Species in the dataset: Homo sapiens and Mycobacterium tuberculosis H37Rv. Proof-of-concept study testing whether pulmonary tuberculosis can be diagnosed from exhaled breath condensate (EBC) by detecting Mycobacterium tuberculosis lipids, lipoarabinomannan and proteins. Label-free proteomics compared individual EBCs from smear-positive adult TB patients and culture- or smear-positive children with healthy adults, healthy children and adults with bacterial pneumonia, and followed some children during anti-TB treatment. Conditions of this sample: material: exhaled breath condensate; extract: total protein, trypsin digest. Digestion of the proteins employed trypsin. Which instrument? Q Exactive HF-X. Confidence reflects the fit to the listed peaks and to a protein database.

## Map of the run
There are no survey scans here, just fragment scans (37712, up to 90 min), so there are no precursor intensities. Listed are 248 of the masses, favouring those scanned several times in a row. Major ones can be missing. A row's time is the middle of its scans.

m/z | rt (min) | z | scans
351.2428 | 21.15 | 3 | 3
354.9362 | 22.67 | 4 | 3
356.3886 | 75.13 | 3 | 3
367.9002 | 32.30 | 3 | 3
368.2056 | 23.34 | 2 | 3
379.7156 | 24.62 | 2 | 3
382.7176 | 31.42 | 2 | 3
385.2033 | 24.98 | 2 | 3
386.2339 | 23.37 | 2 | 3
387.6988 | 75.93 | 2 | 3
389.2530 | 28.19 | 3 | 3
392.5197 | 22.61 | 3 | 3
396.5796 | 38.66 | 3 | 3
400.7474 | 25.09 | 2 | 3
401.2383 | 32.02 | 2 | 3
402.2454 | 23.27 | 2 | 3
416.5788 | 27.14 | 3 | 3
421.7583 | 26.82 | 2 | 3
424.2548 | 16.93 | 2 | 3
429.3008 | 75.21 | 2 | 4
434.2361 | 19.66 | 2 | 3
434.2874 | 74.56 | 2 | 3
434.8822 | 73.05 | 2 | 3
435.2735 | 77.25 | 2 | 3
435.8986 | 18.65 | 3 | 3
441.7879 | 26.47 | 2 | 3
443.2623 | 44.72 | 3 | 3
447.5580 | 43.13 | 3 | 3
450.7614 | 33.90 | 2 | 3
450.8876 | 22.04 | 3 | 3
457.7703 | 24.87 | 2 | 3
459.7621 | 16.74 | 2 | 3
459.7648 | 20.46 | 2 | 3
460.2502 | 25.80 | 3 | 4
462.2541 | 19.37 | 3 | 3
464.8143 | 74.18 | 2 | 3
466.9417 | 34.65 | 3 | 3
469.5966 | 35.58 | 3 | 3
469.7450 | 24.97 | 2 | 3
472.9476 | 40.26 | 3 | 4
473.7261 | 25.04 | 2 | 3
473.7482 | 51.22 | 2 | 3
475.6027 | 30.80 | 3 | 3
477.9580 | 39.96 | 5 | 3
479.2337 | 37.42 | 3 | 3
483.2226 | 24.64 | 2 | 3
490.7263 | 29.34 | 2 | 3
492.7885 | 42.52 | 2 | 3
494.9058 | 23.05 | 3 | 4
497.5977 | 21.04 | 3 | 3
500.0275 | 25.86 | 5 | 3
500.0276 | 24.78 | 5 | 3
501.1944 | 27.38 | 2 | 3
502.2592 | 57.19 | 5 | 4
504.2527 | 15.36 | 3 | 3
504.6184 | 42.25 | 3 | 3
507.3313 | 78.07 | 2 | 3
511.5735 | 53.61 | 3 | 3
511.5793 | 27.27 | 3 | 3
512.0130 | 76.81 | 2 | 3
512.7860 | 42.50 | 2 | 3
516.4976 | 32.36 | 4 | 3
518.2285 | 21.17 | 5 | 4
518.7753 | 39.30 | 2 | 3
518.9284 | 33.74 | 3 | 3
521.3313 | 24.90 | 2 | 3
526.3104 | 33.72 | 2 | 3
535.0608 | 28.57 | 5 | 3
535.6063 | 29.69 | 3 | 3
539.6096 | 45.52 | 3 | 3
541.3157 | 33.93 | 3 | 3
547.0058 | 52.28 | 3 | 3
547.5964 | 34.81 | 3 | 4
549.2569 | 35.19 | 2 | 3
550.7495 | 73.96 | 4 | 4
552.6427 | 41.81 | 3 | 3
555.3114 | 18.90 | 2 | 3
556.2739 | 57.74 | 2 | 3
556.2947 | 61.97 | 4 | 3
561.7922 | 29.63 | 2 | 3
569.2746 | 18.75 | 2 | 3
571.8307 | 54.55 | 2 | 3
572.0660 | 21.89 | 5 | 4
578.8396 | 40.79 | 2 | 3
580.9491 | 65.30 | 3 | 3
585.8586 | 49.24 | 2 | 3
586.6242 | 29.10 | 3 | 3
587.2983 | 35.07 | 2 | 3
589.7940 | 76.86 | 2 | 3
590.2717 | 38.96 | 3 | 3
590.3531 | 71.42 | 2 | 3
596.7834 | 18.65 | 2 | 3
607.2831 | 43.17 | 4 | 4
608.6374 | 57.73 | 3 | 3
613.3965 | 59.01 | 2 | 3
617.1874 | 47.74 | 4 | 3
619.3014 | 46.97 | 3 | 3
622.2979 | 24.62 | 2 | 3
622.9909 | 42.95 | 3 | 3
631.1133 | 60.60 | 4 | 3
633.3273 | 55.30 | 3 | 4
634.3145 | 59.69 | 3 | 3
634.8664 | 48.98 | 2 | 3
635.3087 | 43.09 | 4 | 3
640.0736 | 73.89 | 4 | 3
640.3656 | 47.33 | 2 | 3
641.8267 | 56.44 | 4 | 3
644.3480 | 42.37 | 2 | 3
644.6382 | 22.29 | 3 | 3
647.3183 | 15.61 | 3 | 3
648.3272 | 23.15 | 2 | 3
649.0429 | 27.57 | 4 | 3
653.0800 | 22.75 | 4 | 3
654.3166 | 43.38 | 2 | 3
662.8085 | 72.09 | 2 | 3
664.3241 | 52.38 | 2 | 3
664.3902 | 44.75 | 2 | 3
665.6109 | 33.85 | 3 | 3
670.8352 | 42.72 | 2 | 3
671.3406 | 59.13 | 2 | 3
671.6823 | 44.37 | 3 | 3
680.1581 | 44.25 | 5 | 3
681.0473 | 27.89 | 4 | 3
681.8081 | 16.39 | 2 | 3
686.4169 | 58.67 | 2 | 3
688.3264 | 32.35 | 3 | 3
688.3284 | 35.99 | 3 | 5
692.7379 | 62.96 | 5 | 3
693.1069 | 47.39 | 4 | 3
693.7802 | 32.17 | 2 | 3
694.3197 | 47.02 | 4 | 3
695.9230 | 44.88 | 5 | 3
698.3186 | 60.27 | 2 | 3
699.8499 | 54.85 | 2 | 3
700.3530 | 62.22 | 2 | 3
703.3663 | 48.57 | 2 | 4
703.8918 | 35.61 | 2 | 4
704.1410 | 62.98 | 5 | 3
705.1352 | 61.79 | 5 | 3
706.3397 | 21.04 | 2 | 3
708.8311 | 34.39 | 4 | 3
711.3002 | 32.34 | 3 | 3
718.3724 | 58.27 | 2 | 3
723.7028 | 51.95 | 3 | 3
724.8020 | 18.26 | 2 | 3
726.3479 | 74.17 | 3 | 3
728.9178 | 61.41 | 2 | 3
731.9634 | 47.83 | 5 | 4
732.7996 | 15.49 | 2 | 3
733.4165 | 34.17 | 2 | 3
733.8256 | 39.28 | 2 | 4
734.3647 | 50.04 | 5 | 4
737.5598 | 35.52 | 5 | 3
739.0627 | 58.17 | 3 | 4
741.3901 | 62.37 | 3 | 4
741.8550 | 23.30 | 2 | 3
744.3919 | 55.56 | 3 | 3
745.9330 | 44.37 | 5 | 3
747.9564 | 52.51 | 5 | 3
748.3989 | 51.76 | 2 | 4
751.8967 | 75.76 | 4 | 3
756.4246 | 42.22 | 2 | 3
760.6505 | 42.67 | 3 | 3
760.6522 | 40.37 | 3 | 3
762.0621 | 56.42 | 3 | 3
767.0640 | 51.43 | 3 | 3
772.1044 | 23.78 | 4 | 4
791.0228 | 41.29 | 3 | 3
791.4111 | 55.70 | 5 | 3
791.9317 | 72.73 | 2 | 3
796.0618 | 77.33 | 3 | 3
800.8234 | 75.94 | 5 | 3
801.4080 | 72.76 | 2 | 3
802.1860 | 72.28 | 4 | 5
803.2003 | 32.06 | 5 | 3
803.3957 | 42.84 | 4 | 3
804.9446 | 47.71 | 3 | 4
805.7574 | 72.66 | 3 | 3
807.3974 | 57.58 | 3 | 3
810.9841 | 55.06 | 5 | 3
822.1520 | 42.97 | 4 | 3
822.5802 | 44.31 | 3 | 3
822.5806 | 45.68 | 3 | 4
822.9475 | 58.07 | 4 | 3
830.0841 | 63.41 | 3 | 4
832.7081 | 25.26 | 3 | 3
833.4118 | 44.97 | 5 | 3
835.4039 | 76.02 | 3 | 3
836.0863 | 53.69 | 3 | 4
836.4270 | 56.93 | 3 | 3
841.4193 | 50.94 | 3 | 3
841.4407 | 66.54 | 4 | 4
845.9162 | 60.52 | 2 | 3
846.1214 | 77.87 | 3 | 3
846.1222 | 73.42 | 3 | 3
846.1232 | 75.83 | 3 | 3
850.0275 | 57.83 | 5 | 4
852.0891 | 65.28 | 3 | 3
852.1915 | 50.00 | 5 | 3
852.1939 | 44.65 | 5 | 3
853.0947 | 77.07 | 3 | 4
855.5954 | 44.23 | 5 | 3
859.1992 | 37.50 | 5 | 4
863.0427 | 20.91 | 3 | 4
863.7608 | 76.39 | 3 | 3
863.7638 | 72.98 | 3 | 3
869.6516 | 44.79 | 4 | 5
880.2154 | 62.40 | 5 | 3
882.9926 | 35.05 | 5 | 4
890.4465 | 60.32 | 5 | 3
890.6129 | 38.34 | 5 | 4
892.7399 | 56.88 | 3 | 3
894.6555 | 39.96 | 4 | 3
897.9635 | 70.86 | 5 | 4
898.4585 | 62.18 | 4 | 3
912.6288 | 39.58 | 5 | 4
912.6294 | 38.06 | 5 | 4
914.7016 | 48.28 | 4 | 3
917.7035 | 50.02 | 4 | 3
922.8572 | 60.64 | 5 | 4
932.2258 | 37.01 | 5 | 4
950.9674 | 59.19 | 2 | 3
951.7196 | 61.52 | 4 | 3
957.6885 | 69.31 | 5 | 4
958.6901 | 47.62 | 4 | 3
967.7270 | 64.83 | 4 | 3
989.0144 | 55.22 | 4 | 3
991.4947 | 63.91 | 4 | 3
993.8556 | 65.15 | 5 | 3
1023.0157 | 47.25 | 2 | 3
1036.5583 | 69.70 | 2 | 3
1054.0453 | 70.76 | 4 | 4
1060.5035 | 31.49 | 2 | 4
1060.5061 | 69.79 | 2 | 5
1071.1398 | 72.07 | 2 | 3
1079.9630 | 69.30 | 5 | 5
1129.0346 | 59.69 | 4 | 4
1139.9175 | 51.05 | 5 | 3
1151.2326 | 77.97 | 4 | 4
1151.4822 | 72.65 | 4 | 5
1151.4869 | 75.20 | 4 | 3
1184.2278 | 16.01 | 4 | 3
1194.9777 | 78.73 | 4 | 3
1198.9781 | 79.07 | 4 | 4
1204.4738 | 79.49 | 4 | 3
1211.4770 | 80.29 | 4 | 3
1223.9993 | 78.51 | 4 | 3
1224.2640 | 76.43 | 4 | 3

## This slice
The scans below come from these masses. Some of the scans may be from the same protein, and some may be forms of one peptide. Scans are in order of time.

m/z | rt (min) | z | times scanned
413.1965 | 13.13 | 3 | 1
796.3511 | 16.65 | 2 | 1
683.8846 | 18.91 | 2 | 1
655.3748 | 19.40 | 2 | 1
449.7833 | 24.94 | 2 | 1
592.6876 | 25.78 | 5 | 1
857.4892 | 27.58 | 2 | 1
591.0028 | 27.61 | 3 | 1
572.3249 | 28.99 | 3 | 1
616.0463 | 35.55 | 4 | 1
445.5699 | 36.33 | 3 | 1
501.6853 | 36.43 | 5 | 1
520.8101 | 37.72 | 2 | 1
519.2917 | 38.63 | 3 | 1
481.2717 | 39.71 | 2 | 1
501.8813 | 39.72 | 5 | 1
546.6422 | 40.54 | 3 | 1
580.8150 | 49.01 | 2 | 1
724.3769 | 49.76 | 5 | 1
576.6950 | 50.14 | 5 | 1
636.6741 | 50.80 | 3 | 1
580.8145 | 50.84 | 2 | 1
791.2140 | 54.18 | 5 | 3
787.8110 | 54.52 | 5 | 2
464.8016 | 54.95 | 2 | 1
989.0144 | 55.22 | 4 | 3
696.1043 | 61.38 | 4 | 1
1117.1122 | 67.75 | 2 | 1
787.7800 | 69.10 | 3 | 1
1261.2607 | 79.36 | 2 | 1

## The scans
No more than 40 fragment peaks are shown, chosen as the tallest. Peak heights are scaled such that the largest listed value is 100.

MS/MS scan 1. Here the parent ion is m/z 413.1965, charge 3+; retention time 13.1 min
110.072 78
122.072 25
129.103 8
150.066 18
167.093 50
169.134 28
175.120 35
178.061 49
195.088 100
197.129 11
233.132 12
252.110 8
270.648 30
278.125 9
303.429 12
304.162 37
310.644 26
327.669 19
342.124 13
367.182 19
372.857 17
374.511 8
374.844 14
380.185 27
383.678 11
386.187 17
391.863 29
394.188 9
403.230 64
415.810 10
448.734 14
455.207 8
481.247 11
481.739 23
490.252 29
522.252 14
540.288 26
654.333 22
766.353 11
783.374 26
What each peak is:
175.120 y1
304.162 y2
403.230 y3
540.288 y4
270.648 y4(2+)
654.333 y5
327.669 y5(2+)
783.374 y6
448.734 y7(2+)
522.252 y8(2+)
394.188 y9(3+)
195.088 b2
342.124 b3
455.207 b4
766.353 y6-NH3
383.678 y6-NH3(2+)
490.252 y8-CH4SO(2+)
278.125 b3-CH4SO
167.093 a2
391.863 precursor-CH4SO(3+)
252.110 NH internal
110.072 imm. H
Suggested sequence: GHM[Oxidation]LENHVER
Conf.: 99%
Next best: none
Protein: Inter-alpha-trypsin inhibitor heavy chain H1 (ITIH1, P19827)

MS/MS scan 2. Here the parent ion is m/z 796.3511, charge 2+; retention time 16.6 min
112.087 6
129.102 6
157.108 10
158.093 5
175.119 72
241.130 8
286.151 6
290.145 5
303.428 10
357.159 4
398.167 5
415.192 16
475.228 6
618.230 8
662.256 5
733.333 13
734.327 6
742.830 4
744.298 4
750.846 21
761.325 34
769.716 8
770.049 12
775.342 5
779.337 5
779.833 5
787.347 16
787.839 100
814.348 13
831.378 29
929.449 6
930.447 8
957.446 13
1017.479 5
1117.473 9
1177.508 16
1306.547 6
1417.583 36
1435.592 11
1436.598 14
What each peak is:
175.119 y1
290.145 y2
475.228 y4
734.327 y6
831.378 y7
930.447 y8
1017.479 y9
1177.508 y10
1306.547 y11
1435.592 y12
286.151 b2
415.192 b3
662.256 b5
761.325 b6
957.446 b8
1117.473 b9
1417.583 b12
157.108 y1-H2O
158.093 y1-NH3
618.230 y5-NH3
814.348 y7-NH3
398.167 b3-NH3
744.298 b6-NH3
733.333 a6
929.449 a8
787.347 precursor-H2O(2+)
787.839 precursor-NH3(2+)
357.159 PVC[Carbamidomethyl] internal
112.087 imm. R-NH3
1436.598 y12 M+1
Suggested sequence: REEC[Carbamidomethyl]SVPVC[Carbamidomethyl]GQDR
Conf.: 99%
Next best: none

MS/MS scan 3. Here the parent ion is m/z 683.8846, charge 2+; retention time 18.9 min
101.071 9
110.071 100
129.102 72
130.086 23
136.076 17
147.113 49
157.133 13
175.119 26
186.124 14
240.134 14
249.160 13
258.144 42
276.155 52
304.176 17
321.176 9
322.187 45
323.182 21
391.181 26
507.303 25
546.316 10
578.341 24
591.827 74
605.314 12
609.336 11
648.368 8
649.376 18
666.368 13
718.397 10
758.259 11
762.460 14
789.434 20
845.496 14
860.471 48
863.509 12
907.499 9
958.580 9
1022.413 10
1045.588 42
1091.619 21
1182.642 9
What each peak is:
147.113 y1
276.155 y2
391.181 y3
605.314 y5
718.397 y6
789.434 y7
860.471 y8
1045.588 y9
1182.642 y10
591.827 y10(2+)
648.368 y11(2+)
322.187 b3
507.303 b4
578.341 b5
649.376 b6
762.460 b7
863.509 b8
1091.619 b10
546.316 b10(2+)
129.102 y1-H2O
130.086 y1-NH3
258.144 y2-H2O
304.176 b3-H2O
845.496 b8-H2O
958.580 b9-H2O
157.133 a2
323.182 HK[Carbamidomethyl] internal
110.071 imm. H
Suggested sequence: ALHK[Carbamidomethyl]AALTIDEK
Conf.: 90%
Next best: none

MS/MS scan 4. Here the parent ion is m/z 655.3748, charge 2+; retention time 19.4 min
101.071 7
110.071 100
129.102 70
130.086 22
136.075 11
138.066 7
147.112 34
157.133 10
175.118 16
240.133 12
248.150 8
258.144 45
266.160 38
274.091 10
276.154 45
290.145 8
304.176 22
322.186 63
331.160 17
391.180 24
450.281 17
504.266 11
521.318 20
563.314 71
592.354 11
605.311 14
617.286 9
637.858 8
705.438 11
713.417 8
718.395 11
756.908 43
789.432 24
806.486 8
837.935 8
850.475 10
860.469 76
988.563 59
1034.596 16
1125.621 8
Compared with scan 3, the neutral mass is about 57.02 Da lighter. Recurring here: scan 3's b3, y1, y2, y3, y5, y6, y7 and y8. Moved by the same mass: scan 3's b4 to 450.281, b5 to 521.318, b6 to 592.354, b7 to 705.438, b8 to 806.486.
What each peak is:
147.112 y1
276.154 y2
391.180 y3
504.266 y4
605.311 y5
718.395 y6
789.432 y7
860.469 y8
988.563 y9
1125.621 y10
563.314 y10(2+)
322.186 b3
450.281 b4
521.318 b5
592.354 b6
705.438 b7
806.486 b8
1034.596 b10
129.102 y1-H2O
130.086 y1-NH3
258.144 y2-H2O
304.176 b3-H2O
157.133 a2
266.160 HK internal
110.071 imm. H
Suggested sequence: ALHKAALTIDEK
Conf.: 99%
Next best: none

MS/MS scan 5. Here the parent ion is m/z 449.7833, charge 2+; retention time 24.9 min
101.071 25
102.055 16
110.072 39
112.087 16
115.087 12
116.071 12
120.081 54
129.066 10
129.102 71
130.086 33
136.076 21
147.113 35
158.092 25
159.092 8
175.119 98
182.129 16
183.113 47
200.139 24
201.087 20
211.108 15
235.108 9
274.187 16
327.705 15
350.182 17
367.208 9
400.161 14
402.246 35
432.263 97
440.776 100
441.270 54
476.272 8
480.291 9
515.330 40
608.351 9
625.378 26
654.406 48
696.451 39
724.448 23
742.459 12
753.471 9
What each peak is:
175.119 y1
274.187 y2
402.246 y3
515.330 y4
625.378 b5
724.448 b6
158.092 y1-NH3
654.406 y5-NH3
327.705 y5-NH3(2+)
753.471 y6-NH3
211.108 b2-NH3
367.208 b3-NH3
480.291 b4-NH3
608.351 b5-NH3
101.071 a1
200.139 a2
696.451 a6
440.776 precursor-H2O(2+)
441.270 precursor-NH3(2+)
112.087 imm. R-NH3
Suggested sequence: QVRLQVR
Conf.: 98%
Next best: none
Protein: Titin (TTN, Q8WZ42)

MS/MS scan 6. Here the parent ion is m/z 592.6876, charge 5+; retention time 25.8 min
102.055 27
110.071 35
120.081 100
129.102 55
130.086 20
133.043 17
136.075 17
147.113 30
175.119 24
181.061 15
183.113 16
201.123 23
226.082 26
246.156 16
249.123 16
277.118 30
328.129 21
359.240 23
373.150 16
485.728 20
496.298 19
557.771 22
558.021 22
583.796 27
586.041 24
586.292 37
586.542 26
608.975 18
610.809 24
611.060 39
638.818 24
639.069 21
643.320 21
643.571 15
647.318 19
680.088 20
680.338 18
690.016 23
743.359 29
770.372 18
What each peak is:
175.119 y1
246.156 y2
359.240 y3
496.298 y4
770.372 y6
485.728 y8(2+)
608.975 y16(3+)
647.318 y17(3+)
690.016 y18(3+)
743.359 y19(3+)
226.082 b2-H2O
373.150 b3-H2O
102.055 a1
183.113 VT-H2O internal
201.123 VT internal
249.123 FE-CO internal
277.118 FE internal
110.071 imm. H
120.081 imm. F
133.043 imm. C(cam)
Suggested sequence: ENFEVLC[Carbamidomethyl]KDGTRKPVTDAENC[Carbamidomethyl]HLAR
Conf.: 90%
Next best: none

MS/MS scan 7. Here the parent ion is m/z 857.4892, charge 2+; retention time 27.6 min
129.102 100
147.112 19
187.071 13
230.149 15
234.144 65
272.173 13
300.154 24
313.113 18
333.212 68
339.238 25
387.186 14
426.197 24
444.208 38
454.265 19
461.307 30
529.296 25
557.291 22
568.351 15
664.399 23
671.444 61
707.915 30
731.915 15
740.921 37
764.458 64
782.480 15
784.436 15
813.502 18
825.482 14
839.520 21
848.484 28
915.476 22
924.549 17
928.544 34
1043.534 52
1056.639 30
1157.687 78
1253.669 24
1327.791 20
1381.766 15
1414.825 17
What each peak is:
147.112 y1
234.144 y2
333.212 y3
461.307 y4
671.444 y6
928.544 y8
1056.639 y9
1157.687 y10
1327.791 y12
664.399 y12(2+)
1414.825 y13
707.915 y13(2+)
764.458 y14(2+)
187.071 b2
300.154 b3
387.186 b4
444.208 b5
557.291 b6
915.476 b9
1043.534 b10
1253.669 b12
1381.766 b13
740.921 b14(2+)
784.436 b15(2+)
129.102 y1-H2O
782.480 y7-NH3
426.197 b5-H2O
731.915 b14-H2O(2+)
529.296 a6
848.484 precursor-H2O(2+)
230.149 TK internal
339.238 PLK internal
Suggested sequence: ADLSGITKEQPLKVSK
Conf.: 99%
Next best: none

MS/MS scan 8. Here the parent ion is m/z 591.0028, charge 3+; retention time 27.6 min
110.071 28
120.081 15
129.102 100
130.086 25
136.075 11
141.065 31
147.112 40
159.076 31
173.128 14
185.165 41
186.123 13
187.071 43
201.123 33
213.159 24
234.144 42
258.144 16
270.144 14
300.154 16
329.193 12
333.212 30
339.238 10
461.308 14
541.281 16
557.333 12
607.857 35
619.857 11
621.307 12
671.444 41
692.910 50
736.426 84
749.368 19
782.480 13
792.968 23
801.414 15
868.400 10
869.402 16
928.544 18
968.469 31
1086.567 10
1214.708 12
Relative to scan 7, this peptide measures about 57.02 Da heavier. Recurring here: that scan's b2, b3, y1, y2, y3, y4, y6 and y8. Shifted by that mass, divided by the ion's charge: that scan's y10 to 1214.708, y12(2+) to 692.910, y13(2+) to 736.426, y14(2+) to 792.968.
What each peak is:
147.112 y1
234.144 y2
333.212 y3
461.308 y4
671.444 y6
928.544 y8
557.333 y9(2+)
1214.708 y10
607.857 y10(2+)
692.910 y12(2+)
736.426 y13(2+)
792.968 y14(2+)
187.071 b2
300.154 b3
129.102 y1-H2O
130.086 y1-NH3
782.480 y7-NH3
159.076 a2
173.128 LS-CO internal
201.123 LS internal
258.144 LSG internal
339.238 PLK internal
Suggested sequence: ADLSGITK[Carbamidomethyl]EQPLKVSK
Conf.: 75%
Next best: none

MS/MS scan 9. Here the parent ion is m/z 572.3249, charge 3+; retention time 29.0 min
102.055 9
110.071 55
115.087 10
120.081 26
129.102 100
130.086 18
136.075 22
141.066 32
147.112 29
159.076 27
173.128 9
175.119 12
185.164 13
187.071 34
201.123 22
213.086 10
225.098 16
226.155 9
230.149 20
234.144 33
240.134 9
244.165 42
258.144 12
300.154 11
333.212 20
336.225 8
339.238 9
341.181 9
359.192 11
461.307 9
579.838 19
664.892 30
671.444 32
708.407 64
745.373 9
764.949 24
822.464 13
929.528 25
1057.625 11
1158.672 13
Relative to scan 7, the neutral mass is about 0.99 Da heavier. Recurring here: scan 7's b2, b3, y1, y2, y3, y4 and y6. Shifted by that mass, divided by the ion's charge: scan 7's y8 to 929.528, y9 to 1057.625, y10 to 1158.672, y12(2+) to 664.892, y13(2+) to 708.407.
What each peak is:
147.112 y1
234.144 y2
333.212 y3
461.307 y4
671.444 y6
336.225 y6(2+)
929.528 y8
1057.625 y9
1158.672 y10
579.838 y10(2+)
664.892 y12(2+)
708.407 y13(2+)
764.949 y14(2+)
822.464 y15(2+)
187.071 b2
300.154 b3
129.102 y1-H2O
130.086 y1-NH3
159.076 a2
173.128 LS-CO internal
201.123 LS internal
230.149 TK internal
240.134 KE-H2O internal
258.144 KE internal
339.238 PLK internal
341.181 TKE-H2O internal
359.192 TKE internal
102.055 imm. E
Suggested sequence: ADLSGITKEQ[Deamidated]PLKVSK
Conf.: 95%
Next best: none

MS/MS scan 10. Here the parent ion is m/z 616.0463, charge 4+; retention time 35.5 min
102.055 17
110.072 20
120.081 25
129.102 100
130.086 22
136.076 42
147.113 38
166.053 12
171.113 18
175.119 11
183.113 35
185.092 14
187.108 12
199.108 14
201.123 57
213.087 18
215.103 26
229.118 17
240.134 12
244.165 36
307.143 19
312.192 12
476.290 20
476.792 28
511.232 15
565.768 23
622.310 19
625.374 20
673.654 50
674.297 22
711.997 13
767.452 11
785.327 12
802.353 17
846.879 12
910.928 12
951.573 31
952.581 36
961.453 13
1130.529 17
What each peak is:
147.113 y1
307.143 y2
511.232 y4
674.297 y5
802.353 y6
1130.529 y9
565.768 y9(2+)
622.310 y10(2+)
846.879 y13(2+)
910.928 y14(2+)
961.453 y15(2+)
673.654 y16(3+)
711.997 y17(3+)
229.118 b2
129.102 y1-H2O
130.086 y1-NH3
785.327 y6-NH3
102.055 a1
201.123 a2
171.113 PT-CO internal
185.092 DP-CO internal
187.108 VD-CO internal
199.108 PT internal
213.087 DP internal
215.103 VD internal
120.081 imm. F
136.076 imm. Y
Suggested sequence: EVVDPTKC[Cysteinyl]NLLAEKQYGFC[Carbamidomethyl]K
Conf.: 85%
Next best: none

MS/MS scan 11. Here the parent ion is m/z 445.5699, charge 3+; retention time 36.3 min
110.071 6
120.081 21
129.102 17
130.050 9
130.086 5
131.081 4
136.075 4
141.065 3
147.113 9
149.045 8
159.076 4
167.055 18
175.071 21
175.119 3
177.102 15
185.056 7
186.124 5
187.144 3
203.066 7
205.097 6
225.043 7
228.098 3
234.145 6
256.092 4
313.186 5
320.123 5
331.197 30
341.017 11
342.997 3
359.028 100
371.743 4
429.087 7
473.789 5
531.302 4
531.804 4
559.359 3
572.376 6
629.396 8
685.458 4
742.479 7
What each peak is:
147.113 y1
234.145 y2
331.197 y3
629.396 y5
742.479 y6
371.743 y6(2+)
473.789 y8(2+)
531.302 y9(2+)
203.066 b2
129.102 y1-H2O
130.086 y1-NH3
313.186 y3-H2O
185.056 b2-H2O
256.092 b3-H2O
175.071 a2
320.123 DGF internal
559.359 FLK[Carbamidomethyl]I internal
120.081 imm. F
531.804 y9(2+) M+1
Suggested sequence: DSADGFLK[Carbamidomethyl]IPSK
Conf.: 70%
Next best: none

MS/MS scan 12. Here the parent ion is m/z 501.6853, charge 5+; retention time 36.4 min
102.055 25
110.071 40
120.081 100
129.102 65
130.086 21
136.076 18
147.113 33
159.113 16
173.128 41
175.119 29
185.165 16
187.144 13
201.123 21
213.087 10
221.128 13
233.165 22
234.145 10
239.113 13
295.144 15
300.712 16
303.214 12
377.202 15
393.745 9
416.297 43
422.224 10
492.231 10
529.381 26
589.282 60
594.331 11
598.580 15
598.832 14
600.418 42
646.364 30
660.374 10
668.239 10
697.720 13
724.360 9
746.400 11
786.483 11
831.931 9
What each peak is:
175.119 y1
303.214 y2
416.297 y3
529.381 y4
600.418 y5
300.712 y5(2+)
786.483 y7
393.745 y7(2+)
201.123 b2
173.128 a2
102.055 imm. E
110.071 imm. H
Suggested sequence: ISLTHSLTRVPINDGNGEAILKR
Conf.: 90%
Next best: none

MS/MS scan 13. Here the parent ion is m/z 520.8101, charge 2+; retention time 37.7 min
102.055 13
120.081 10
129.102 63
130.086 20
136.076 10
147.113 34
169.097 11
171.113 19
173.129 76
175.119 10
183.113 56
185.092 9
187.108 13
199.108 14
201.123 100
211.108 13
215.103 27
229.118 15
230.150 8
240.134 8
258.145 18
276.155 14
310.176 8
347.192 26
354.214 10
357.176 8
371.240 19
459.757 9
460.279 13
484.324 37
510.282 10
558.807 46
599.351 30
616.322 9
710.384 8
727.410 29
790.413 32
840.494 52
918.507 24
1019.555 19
What each peak is:
175.119 y1
371.240 y3
484.324 y4
599.351 y5
727.410 y6
840.494 y7
201.123 b2
354.214 y3-NH3
710.384 y6-NH3
183.113 b2-H2O
173.129 a2
229.118 DI internal
357.176 LQD internal
Suggested sequence: TVLQDIPVR
Conf.: 99%
Next best: none

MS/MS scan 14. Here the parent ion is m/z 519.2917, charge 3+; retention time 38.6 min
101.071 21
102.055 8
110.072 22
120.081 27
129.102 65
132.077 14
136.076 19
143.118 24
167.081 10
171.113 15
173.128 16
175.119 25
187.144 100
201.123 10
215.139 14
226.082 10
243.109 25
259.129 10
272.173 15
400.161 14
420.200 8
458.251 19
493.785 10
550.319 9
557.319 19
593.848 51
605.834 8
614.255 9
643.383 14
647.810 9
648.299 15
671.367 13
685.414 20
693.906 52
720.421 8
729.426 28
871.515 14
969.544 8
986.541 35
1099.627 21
What each peak is:
175.119 y1
272.173 y2
458.251 y3
557.319 y4
685.414 y5
871.515 y7
986.541 y8
1099.627 y9
550.319 y9(2+)
671.367 y11(2+)
215.139 b2
605.834 y10-NH3(2+)
187.144 a2
101.071 imm. Q
Suggested sequence: TLNQIDSVKVWPR
Conf.: 99%
Next best: none

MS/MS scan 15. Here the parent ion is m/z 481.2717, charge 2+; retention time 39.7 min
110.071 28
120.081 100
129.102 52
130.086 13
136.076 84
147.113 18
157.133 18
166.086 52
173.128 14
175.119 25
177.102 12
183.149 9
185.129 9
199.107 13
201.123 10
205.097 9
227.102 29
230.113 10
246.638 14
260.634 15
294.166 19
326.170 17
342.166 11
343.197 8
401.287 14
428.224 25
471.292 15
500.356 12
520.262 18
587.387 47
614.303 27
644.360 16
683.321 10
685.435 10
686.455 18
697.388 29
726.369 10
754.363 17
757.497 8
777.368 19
What each peak is:
166.086 y1
471.292 b4
697.388 b6
326.170 PEV internal
343.197 TQI internal
120.081 imm. F
Suggested sequence: KTQIPEVF
Conf.: 70%
Next best: none

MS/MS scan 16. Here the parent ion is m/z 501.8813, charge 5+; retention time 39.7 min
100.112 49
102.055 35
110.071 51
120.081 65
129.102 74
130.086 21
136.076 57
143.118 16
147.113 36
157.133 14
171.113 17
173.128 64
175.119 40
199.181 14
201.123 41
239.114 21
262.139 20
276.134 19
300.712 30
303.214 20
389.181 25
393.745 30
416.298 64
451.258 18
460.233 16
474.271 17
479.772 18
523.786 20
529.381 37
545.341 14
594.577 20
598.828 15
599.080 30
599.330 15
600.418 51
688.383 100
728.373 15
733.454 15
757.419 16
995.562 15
Compared with scan 12, this peptide measures about 0.98 Da heavier. Shared peaks include that scan's b2, y1, y2, y3, y4, y5, y5(2+) and y7(2+).
What each peak is:
175.119 y1
303.214 y2
416.298 y3
529.381 y4
600.418 y5
300.712 y5(2+)
393.745 y7(2+)
451.258 y8(2+)
479.772 y9(2+)
201.123 b2
173.128 a2
102.055 imm. E
110.071 imm. H
Suggested sequence: ISLTHSLTRVPINDGN[Deamidated]GEAILKR
Conf.: 85%
Next best: none

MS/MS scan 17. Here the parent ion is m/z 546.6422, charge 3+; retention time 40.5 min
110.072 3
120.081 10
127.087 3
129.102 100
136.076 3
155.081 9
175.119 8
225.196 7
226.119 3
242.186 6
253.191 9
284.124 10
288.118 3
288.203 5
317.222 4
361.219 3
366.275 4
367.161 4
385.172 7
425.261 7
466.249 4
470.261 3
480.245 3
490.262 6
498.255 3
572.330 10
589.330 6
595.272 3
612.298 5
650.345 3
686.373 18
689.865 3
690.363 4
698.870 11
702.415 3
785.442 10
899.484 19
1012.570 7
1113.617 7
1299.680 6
What each peak is:
175.119 y1
288.203 y2
425.261 y3
572.330 y4
686.373 y5
785.442 y6
899.484 y7
1012.570 y8
1113.617 y9
1299.680 y11
650.345 y11(2+)
698.870 y12(2+)
466.249 y12(3+)
242.186 b2
689.865 y12-H2O(2+)
690.363 y12-NH3(2+)
361.219 b7-H2O(2+)
127.087 PG-CO internal
155.081 PG internal
284.124 PGE internal
288.118 GET internal
385.172 PGET internal
498.255 PGETL internal
612.298 PGETLN internal
110.072 imm. H
120.081 imm. F
Suggested sequence: LKPGETLNVNFHLR
Conf.: 99%
Next best: none

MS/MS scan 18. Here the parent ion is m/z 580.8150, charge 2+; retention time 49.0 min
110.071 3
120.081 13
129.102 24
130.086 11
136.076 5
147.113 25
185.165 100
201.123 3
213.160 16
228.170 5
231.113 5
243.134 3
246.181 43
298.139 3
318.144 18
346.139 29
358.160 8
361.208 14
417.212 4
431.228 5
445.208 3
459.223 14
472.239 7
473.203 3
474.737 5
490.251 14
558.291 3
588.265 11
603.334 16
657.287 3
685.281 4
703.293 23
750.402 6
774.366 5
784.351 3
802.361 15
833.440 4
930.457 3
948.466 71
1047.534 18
What each peak is:
147.113 y1
246.181 y2
361.208 y3
490.251 y4
603.334 y5
750.402 y6
833.440 y7
948.466 y8
474.737 y8(2+)
1047.534 y9
213.160 b2
558.291 b5
129.102 y1-H2O
130.086 y1-NH3
228.170 y2-H2O
472.239 y4-H2O
930.457 y8-H2O
185.165 a2
231.113 T[Dehydrated]F internal
243.134 LE internal
298.139 VDT[Dehydrated] internal
346.139 DT[Dehydrated]F internal
358.160 LED internal
445.208 VDT[Dehydrated]F internal
459.223 DT[Dehydrated]FL internal
120.081 imm. F
Suggested sequence: LVDT[Dehydrated]FLEDVK
Conf.: 85%
Next best: LVD[Dehydrated]TFLEDVK, probability 5%
Too few site-determining ions to place the modification firmly.

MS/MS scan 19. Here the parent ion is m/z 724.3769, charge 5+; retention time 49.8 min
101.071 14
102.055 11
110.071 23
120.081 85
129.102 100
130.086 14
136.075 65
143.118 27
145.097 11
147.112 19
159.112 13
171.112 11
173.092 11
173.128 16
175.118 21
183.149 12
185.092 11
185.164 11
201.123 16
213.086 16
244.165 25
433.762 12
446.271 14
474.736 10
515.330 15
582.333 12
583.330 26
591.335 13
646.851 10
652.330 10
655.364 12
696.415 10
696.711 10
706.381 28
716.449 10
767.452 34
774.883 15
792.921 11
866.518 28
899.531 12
What each peak is:
175.118 y1
446.271 y4
583.330 y5
696.415 y6
767.452 y7
866.518 y8
433.762 y8(2+)
591.335 y11(2+)
655.364 y12(2+)
792.921 y15(2+)
173.092 b2
899.531 b8
582.333 y11-H2O(2+)
646.851 y12-NH3(2+)
145.097 a2
143.118 VA-CO internal
171.112 VA internal
173.128 SI-CO internal
201.123 SI internal
101.071 imm. Q
110.071 imm. H
120.081 imm. F
Suggested sequence: ATSIVKWISKQQNC[Carbamidomethyl]QGGFSSTQDTVVALHALSR
Conf.: 90%
Next best: none

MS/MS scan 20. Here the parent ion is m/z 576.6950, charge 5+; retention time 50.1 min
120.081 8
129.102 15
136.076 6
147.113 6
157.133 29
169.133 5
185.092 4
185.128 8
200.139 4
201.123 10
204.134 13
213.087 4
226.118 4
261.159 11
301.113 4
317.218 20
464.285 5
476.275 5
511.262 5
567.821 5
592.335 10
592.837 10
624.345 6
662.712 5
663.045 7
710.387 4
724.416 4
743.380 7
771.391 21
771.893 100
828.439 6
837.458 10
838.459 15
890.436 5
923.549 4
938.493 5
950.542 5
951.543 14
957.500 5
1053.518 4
What each peak is:
147.113 y1
890.436 y8
511.262 b4
624.345 b5
837.458 b7
950.542 b8
129.102 y1-H2O
200.139 y2-H2O
201.123 y2-NH3
120.081 imm. F
Suggested sequence: RPQELVNLLSDPDQGVEVTGHFETAK
Conf.: 60%
Next best: none

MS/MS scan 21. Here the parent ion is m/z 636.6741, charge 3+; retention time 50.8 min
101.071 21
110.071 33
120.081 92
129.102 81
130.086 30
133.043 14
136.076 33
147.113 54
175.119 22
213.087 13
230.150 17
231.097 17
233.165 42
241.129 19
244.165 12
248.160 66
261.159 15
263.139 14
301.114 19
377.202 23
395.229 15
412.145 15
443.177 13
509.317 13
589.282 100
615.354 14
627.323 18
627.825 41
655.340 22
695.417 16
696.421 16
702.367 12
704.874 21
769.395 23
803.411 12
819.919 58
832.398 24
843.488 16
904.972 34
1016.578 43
What each peak is:
147.113 y1
248.160 y2
655.340 y12(2+)
704.874 y13(2+)
769.395 y14(2+)
819.919 y15(2+)
904.972 y17(2+)
702.367 b13(2+)
130.086 y1-NH3
230.150 y2-H2O
129.102 a2
213.087 TE-H2O internal
231.097 TE internal
120.081 imm. F
Suggested sequence: VGITEVFSDRADLSGITK
Conf.: 90%
Next best: none

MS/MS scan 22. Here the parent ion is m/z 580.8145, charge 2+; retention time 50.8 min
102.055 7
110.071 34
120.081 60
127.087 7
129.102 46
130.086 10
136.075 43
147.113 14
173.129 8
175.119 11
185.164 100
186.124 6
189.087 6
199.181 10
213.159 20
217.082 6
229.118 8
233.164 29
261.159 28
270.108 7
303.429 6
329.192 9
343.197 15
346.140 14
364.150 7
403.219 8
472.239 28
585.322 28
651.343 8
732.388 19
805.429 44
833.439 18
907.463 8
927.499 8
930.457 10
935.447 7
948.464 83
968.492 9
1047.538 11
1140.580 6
The same precursor as scan 18, but 2 min later. A modification may sit on another residue here, which would move the fragments between the two sites. Recurring here: that scan's b2, y1, y7, y8 and y9.
What each peak is:
147.113 y1
343.197 y3
472.239 y4
585.322 y5
732.388 y6
833.439 y7
948.464 y8
1047.538 y9
213.159 b2
129.102 y1-H2O
130.086 y1-NH3
930.457 y8-H2O
185.164 a2
189.087 DT-CO internal
217.082 DT internal
233.164 FL-CO internal
261.159 FL internal
346.140 DTF-H2O internal
364.150 DTF internal
102.055 imm. E
120.081 imm. F
Suggested sequence: LVDTFLED[Dehydrated]VK
Conf.: 85%
Next best: none

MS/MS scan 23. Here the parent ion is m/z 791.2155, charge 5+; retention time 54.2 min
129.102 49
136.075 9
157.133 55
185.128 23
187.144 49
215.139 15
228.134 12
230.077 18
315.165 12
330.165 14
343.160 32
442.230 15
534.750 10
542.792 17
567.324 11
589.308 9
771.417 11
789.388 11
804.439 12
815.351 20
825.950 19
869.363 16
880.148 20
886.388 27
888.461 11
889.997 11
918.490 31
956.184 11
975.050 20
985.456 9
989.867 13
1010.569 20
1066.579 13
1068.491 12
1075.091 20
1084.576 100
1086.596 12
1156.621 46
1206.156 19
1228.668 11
What each peak is:
589.308 y5
789.388 y7
888.461 y8
1084.576 y10
542.792 y10(2+)
825.950 y15(2+)
889.997 y16(2+)
975.050 y18(2+)
1010.569 y19(2+)
1075.091 y20(2+)
1156.621 y21(2+)
771.417 y21(3+)
1206.156 y22(2+)
804.439 y22(3+)
880.148 y25(3+)
918.490 y26(3+)
956.184 y27(3+)
989.867 y28(3+)
185.128 b2
815.351 b8
886.388 b9
985.456 b10
129.102 y1-H2O
869.363 b9-NH3
1068.491 b11-H2O
157.133 a2
187.144 TL-CO internal
215.139 TL internal
228.134 NL internal
230.077 DGG internal
315.165 ISN internal
330.165 TLD internal
343.160 LDGG internal
567.324 PNNLK internal
136.075 imm. Y
Suggested sequence: AISNNEADAVTLDGGLVYEAGLKPNNLKPVVAEFHGTK
Conf.: 90%
Next best: none

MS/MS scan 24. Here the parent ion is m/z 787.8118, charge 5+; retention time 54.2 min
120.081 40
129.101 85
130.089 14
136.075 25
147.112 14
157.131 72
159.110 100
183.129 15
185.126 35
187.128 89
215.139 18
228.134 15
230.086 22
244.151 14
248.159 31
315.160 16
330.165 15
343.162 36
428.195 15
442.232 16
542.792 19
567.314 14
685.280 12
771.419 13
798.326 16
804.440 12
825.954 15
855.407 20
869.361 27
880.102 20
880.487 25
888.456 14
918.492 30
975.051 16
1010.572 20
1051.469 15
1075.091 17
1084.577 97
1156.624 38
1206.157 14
What each peak is:
147.112 y1
248.159 y2
888.456 y8
1084.577 y10
542.792 y10(2+)
825.954 y15(2+)
975.051 y18(2+)
1010.572 y19(2+)
1075.091 y20(2+)
1156.624 y21(2+)
771.419 y21(3+)
1206.157 y22(2+)
804.440 y22(3+)
918.492 y26(3+)
185.126 b2
798.326 b8
869.361 b9
129.101 y1-H2O
1051.469 b11-H2O
157.131 a2
215.139 TL internal
228.134 NL internal
330.165 TLD internal
343.162 LDGG internal
120.081 imm. F
136.075 imm. Y
Suggested sequence: AISN[Ammonia-loss]NEADAVTLDGGLVYEAGLKPNNLKPVVAEFHGTK
Conf.: 20%
Next best: AISNN[Ammonia-loss]EADAVTLDGGLVYEAGLKPNNLKPVVAEFHGTK, probability 20%
Too few site-determining ions to place the modification firmly.

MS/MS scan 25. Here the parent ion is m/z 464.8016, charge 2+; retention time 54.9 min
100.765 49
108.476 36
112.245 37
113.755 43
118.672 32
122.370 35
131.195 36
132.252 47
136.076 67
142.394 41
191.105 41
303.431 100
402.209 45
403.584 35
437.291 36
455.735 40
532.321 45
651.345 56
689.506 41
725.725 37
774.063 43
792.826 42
What each peak is:
532.321 y4
402.209 y3-NH3
Suggested sequence: VAIIIPFR
Conf.: 55%
Next best: none

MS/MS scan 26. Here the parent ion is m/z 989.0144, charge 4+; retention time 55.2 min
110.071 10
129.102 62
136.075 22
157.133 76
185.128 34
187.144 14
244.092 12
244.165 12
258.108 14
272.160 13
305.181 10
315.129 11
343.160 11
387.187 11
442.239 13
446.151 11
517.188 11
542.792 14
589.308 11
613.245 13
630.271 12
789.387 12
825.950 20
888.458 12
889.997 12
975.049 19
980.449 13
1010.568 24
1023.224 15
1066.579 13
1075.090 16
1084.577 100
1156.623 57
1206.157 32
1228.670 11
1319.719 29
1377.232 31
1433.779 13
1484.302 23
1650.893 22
Against scan 23, this peptide measures about 0.99 Da heavier. The peaks in common include scan 23's y10(2+), y15(2+), y16(2+), y18(2+), y19(2+), y20(2+), y21(2+) and y22(2+).
What each peak is:
305.181 y3
442.239 y4
589.308 y5
789.387 y7
888.458 y8
1084.577 y10
542.792 y10(2+)
1650.893 y15
825.950 y15(2+)
889.997 y16(2+)
975.049 y18(2+)
1010.568 y19(2+)
1075.090 y20(2+)
1156.623 y21(2+)
1206.157 y22(2+)
1319.719 y25(2+)
1377.232 y26(2+)
1433.779 y27(2+)
1484.302 y28(2+)
185.128 b2
272.160 b3
387.187 b4
630.271 b6
129.102 y1-H2O
613.245 b6-NH3
157.133 a2
244.165 a3
244.092 NE internal
258.108 ADA internal
315.129 NEA internal
343.160 LDGG internal
446.151 SN[Deamidated]NE internal
110.071 imm. H
136.075 imm. Y
Suggested sequence: AISN[Deamidated]NEADAVTLDGGLVYEAGLKPNNLKPVVAEFHGTK
Conf.: 90%
Next best: AISNN[Deamidated]EADAVTLDGGLVYEAGLKPNNLKPVVAEFHGTK, probability 5%
Too few site-determining ions to place the modification firmly.

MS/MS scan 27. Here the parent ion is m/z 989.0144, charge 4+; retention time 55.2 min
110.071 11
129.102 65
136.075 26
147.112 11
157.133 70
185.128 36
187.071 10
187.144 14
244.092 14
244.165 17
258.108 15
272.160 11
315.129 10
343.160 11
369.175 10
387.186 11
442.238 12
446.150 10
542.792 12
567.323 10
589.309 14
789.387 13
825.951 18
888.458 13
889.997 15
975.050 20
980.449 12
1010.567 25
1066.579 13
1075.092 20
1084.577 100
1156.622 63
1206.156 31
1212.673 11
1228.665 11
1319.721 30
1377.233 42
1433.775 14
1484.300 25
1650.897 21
Same precursor as scan 26 and at about the same time. Shared peaks include that scan's y19(2+), y20(2+), y21(2+), y22(2+), y25(2+), y26(2+), y27(2+) and y28(2+).
What each peak is:
147.112 y1
442.238 y4
589.309 y5
789.387 y7
888.458 y8
1084.577 y10
542.792 y10(2+)
1212.673 y11
1650.897 y15
825.951 y15(2+)
889.997 y16(2+)
975.050 y18(2+)
1010.567 y19(2+)
1075.092 y20(2+)
1156.622 y21(2+)
1206.156 y22(2+)
1319.721 y25(2+)
1377.233 y26(2+)
1433.775 y27(2+)
1484.300 y28(2+)
185.128 b2
272.160 b3
387.186 b4
129.102 y1-H2O
369.175 b4-H2O
157.133 a2
244.165 a3
187.071 AD internal
244.092 NE internal
258.108 ADA internal
315.129 NEA internal
343.160 LDGG internal
446.150 SN[Deamidated]NE internal
567.323 PNNLK internal
110.071 imm. H
136.075 imm. Y
Suggested sequence: AISN[Deamidated]NEADAVTLDGGLVYEAGLKPNNLKPVVAEFHGTK
Conf.: 85%
Next best: AISNNEADAVTLDGGLVYEAGLKPNNLKPVVAEFHGTK picked at isotope +1, probability 10%; AISNN[Deamidated]EADAVTLDGGLVYEAGLKPNNLKPVVAEFHGTK, probability 5%

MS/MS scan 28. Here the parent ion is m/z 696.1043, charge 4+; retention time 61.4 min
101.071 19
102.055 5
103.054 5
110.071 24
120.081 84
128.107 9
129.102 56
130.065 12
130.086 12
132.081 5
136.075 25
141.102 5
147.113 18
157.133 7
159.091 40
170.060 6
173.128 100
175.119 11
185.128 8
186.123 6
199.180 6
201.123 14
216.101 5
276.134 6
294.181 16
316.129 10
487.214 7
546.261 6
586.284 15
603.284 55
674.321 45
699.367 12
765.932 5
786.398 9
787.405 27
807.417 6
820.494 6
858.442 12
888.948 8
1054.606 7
What each peak is:
175.119 y1
546.261 y4
603.284 y5
674.321 y6
787.405 y7
858.442 y8
888.948 b17(2+)
102.055 a1
157.133 AL-CO internal
185.128 AL internal
101.071 imm. Q
110.071 imm. H
120.081 imm. F
136.075 imm. Y
Suggested sequence: EGSQGSHVYTKALLAYAFALAGNQER
Conf.: 90%
Next best: none

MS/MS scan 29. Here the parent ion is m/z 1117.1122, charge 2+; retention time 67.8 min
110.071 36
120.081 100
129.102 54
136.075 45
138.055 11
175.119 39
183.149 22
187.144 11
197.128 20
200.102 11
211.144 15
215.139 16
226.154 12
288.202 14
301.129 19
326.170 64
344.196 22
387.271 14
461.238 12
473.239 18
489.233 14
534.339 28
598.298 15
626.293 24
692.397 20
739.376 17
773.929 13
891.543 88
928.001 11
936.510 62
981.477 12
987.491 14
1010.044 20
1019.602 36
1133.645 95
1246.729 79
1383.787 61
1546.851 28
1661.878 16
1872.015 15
What each peak is:
175.119 y1
288.202 y2
387.271 y3
534.339 y4
891.543 y7
1019.602 y8
1133.645 y9
1246.729 y10
1383.787 y11
692.397 y11(2+)
1546.851 y12
773.929 y12(2+)
1661.878 y13
1872.015 y15
936.510 y15(2+)
1010.044 y16(2+)
215.139 b2
987.491 b8
928.001 y15-NH3(2+)
197.128 b2-H2O
344.196 b3-H2O
187.144 a2
183.149 PL-CO internal
211.144 PL internal
301.129 YH internal
326.170 PLD internal
473.239 FPLD internal
489.233 PLDY internal
626.293 PLDYH internal
739.376 PLDYHL internal
110.071 imm. H
120.081 imm. F
136.075 imm. Y
Suggested sequence: LTFPLDYHLNQPFIFVLR
Conf.: 99%
Next best: none

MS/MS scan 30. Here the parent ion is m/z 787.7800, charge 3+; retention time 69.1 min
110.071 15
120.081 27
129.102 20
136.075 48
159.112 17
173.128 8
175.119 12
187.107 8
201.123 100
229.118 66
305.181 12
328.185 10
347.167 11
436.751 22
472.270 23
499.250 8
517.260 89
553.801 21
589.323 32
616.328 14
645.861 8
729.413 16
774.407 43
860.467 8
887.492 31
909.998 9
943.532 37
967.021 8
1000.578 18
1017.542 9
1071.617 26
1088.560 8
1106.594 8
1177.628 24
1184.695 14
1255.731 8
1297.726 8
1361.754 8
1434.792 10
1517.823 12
What each peak is:
175.119 y1
347.167 y3
774.407 y7
887.492 y8
1000.578 y9
1071.617 y10
1184.695 y11
1255.731 y12
436.751 b8(2+)
943.532 b9
472.270 b9(2+)
1106.594 b10
553.801 b10(2+)
1177.628 b11
589.323 b11(2+)
645.861 b12(2+)
1361.754 b13
729.413 b14-NH3(2+)
173.128 TV-CO internal
201.123 TV internal
136.075 imm. Y
Suggested sequence: RPYTVAIAAYALALLGKLEGDR
Conf.: 90%
Next best: none

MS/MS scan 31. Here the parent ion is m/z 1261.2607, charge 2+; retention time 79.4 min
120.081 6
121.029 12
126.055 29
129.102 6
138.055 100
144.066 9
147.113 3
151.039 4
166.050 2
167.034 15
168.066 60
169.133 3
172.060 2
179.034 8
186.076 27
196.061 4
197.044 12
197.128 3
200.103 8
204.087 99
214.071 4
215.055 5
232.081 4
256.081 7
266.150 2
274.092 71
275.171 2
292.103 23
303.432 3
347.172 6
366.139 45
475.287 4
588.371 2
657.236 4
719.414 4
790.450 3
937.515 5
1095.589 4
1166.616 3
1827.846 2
What each peak is: nothing assigned
Suggested sequence: no peptide assigned

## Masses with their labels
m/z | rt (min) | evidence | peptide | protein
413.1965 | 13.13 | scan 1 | GHM[Oxidation]LENHVER | ITIH1
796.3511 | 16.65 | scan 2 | REEC[Carbamidomethyl]SVPVC[Carbamidomethyl]GQDR | -
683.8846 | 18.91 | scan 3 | ALHK[Carbamidomethyl]AALTIDEK | -
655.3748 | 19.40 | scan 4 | ALHKAALTIDEK | -
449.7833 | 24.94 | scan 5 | QVRLQVR | TTN
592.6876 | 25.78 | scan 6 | ENFEVLC[Carbamidomethyl]KDGTRKPVTDAENC[Carbamidomethyl]HLAR | -
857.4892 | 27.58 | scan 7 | ADLSGITKEQPLKVSK | -
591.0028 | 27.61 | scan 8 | ADLSGITK[Carbamidomethyl]EQPLKVSK (uncertain) | -
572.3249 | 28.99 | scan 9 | ADLSGITKEQ[Deamidated]PLKVSK | -
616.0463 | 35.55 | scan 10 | EVVDPTKC[Cysteinyl]NLLAEKQYGFC[Carbamidomethyl]K | -
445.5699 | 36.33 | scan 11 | DSADGFLK[Carbamidomethyl]IPSK (uncertain) | -
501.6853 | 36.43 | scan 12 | ISLTHSLTRVPINDGNGEAILKR | -
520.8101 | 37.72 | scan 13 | TVLQDIPVR | -
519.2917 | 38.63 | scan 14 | TLNQIDSVKVWPR | -
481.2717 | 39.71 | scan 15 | KTQIPEVF (uncertain) | -
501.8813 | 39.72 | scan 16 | ISLTHSLTRVPINDGN[Deamidated]GEAILKR | -
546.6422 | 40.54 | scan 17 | LKPGETLNVNFHLR | -
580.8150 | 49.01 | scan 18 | LVDT[Dehydrated]FLEDVK (site uncertain) | -
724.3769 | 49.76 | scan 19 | ATSIVKWISKQQNC[Carbamidomethyl]QGGFSSTQDTVVALHALSR | -
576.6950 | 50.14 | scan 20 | RPQELVNLLSDPDQGVEVTGHFETAK (uncertain) | -
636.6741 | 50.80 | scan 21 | VGITEVFSDRADLSGITK | -
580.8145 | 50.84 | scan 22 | LVDTFLED[Dehydrated]VK | -
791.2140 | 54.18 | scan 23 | AISNNEADAVTLDGGLVYEAGLKPNNLKPVVAEFHGTK | -
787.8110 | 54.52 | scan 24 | AISN[Ammonia-loss]NEADAVTLDGGLVYEAGLKPNNLKPVVAEFHGTK (only a guess) | -
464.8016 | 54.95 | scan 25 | VAIIIPFR (uncertain) | -
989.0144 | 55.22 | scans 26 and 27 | AISN[Deamidated]NEADAVTLDGGLVYEAGLKPNNLKPVVAEFHGTK (site uncertain) | -
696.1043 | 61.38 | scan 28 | EGSQGSHVYTKALLAYAFALAGNQER | -
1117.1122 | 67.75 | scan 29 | LTFPLDYHLNQPFIFVLR | -
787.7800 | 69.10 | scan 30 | RPYTVAIAAYALALLGKLEGDR | -
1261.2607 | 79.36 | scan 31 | unlabelled | -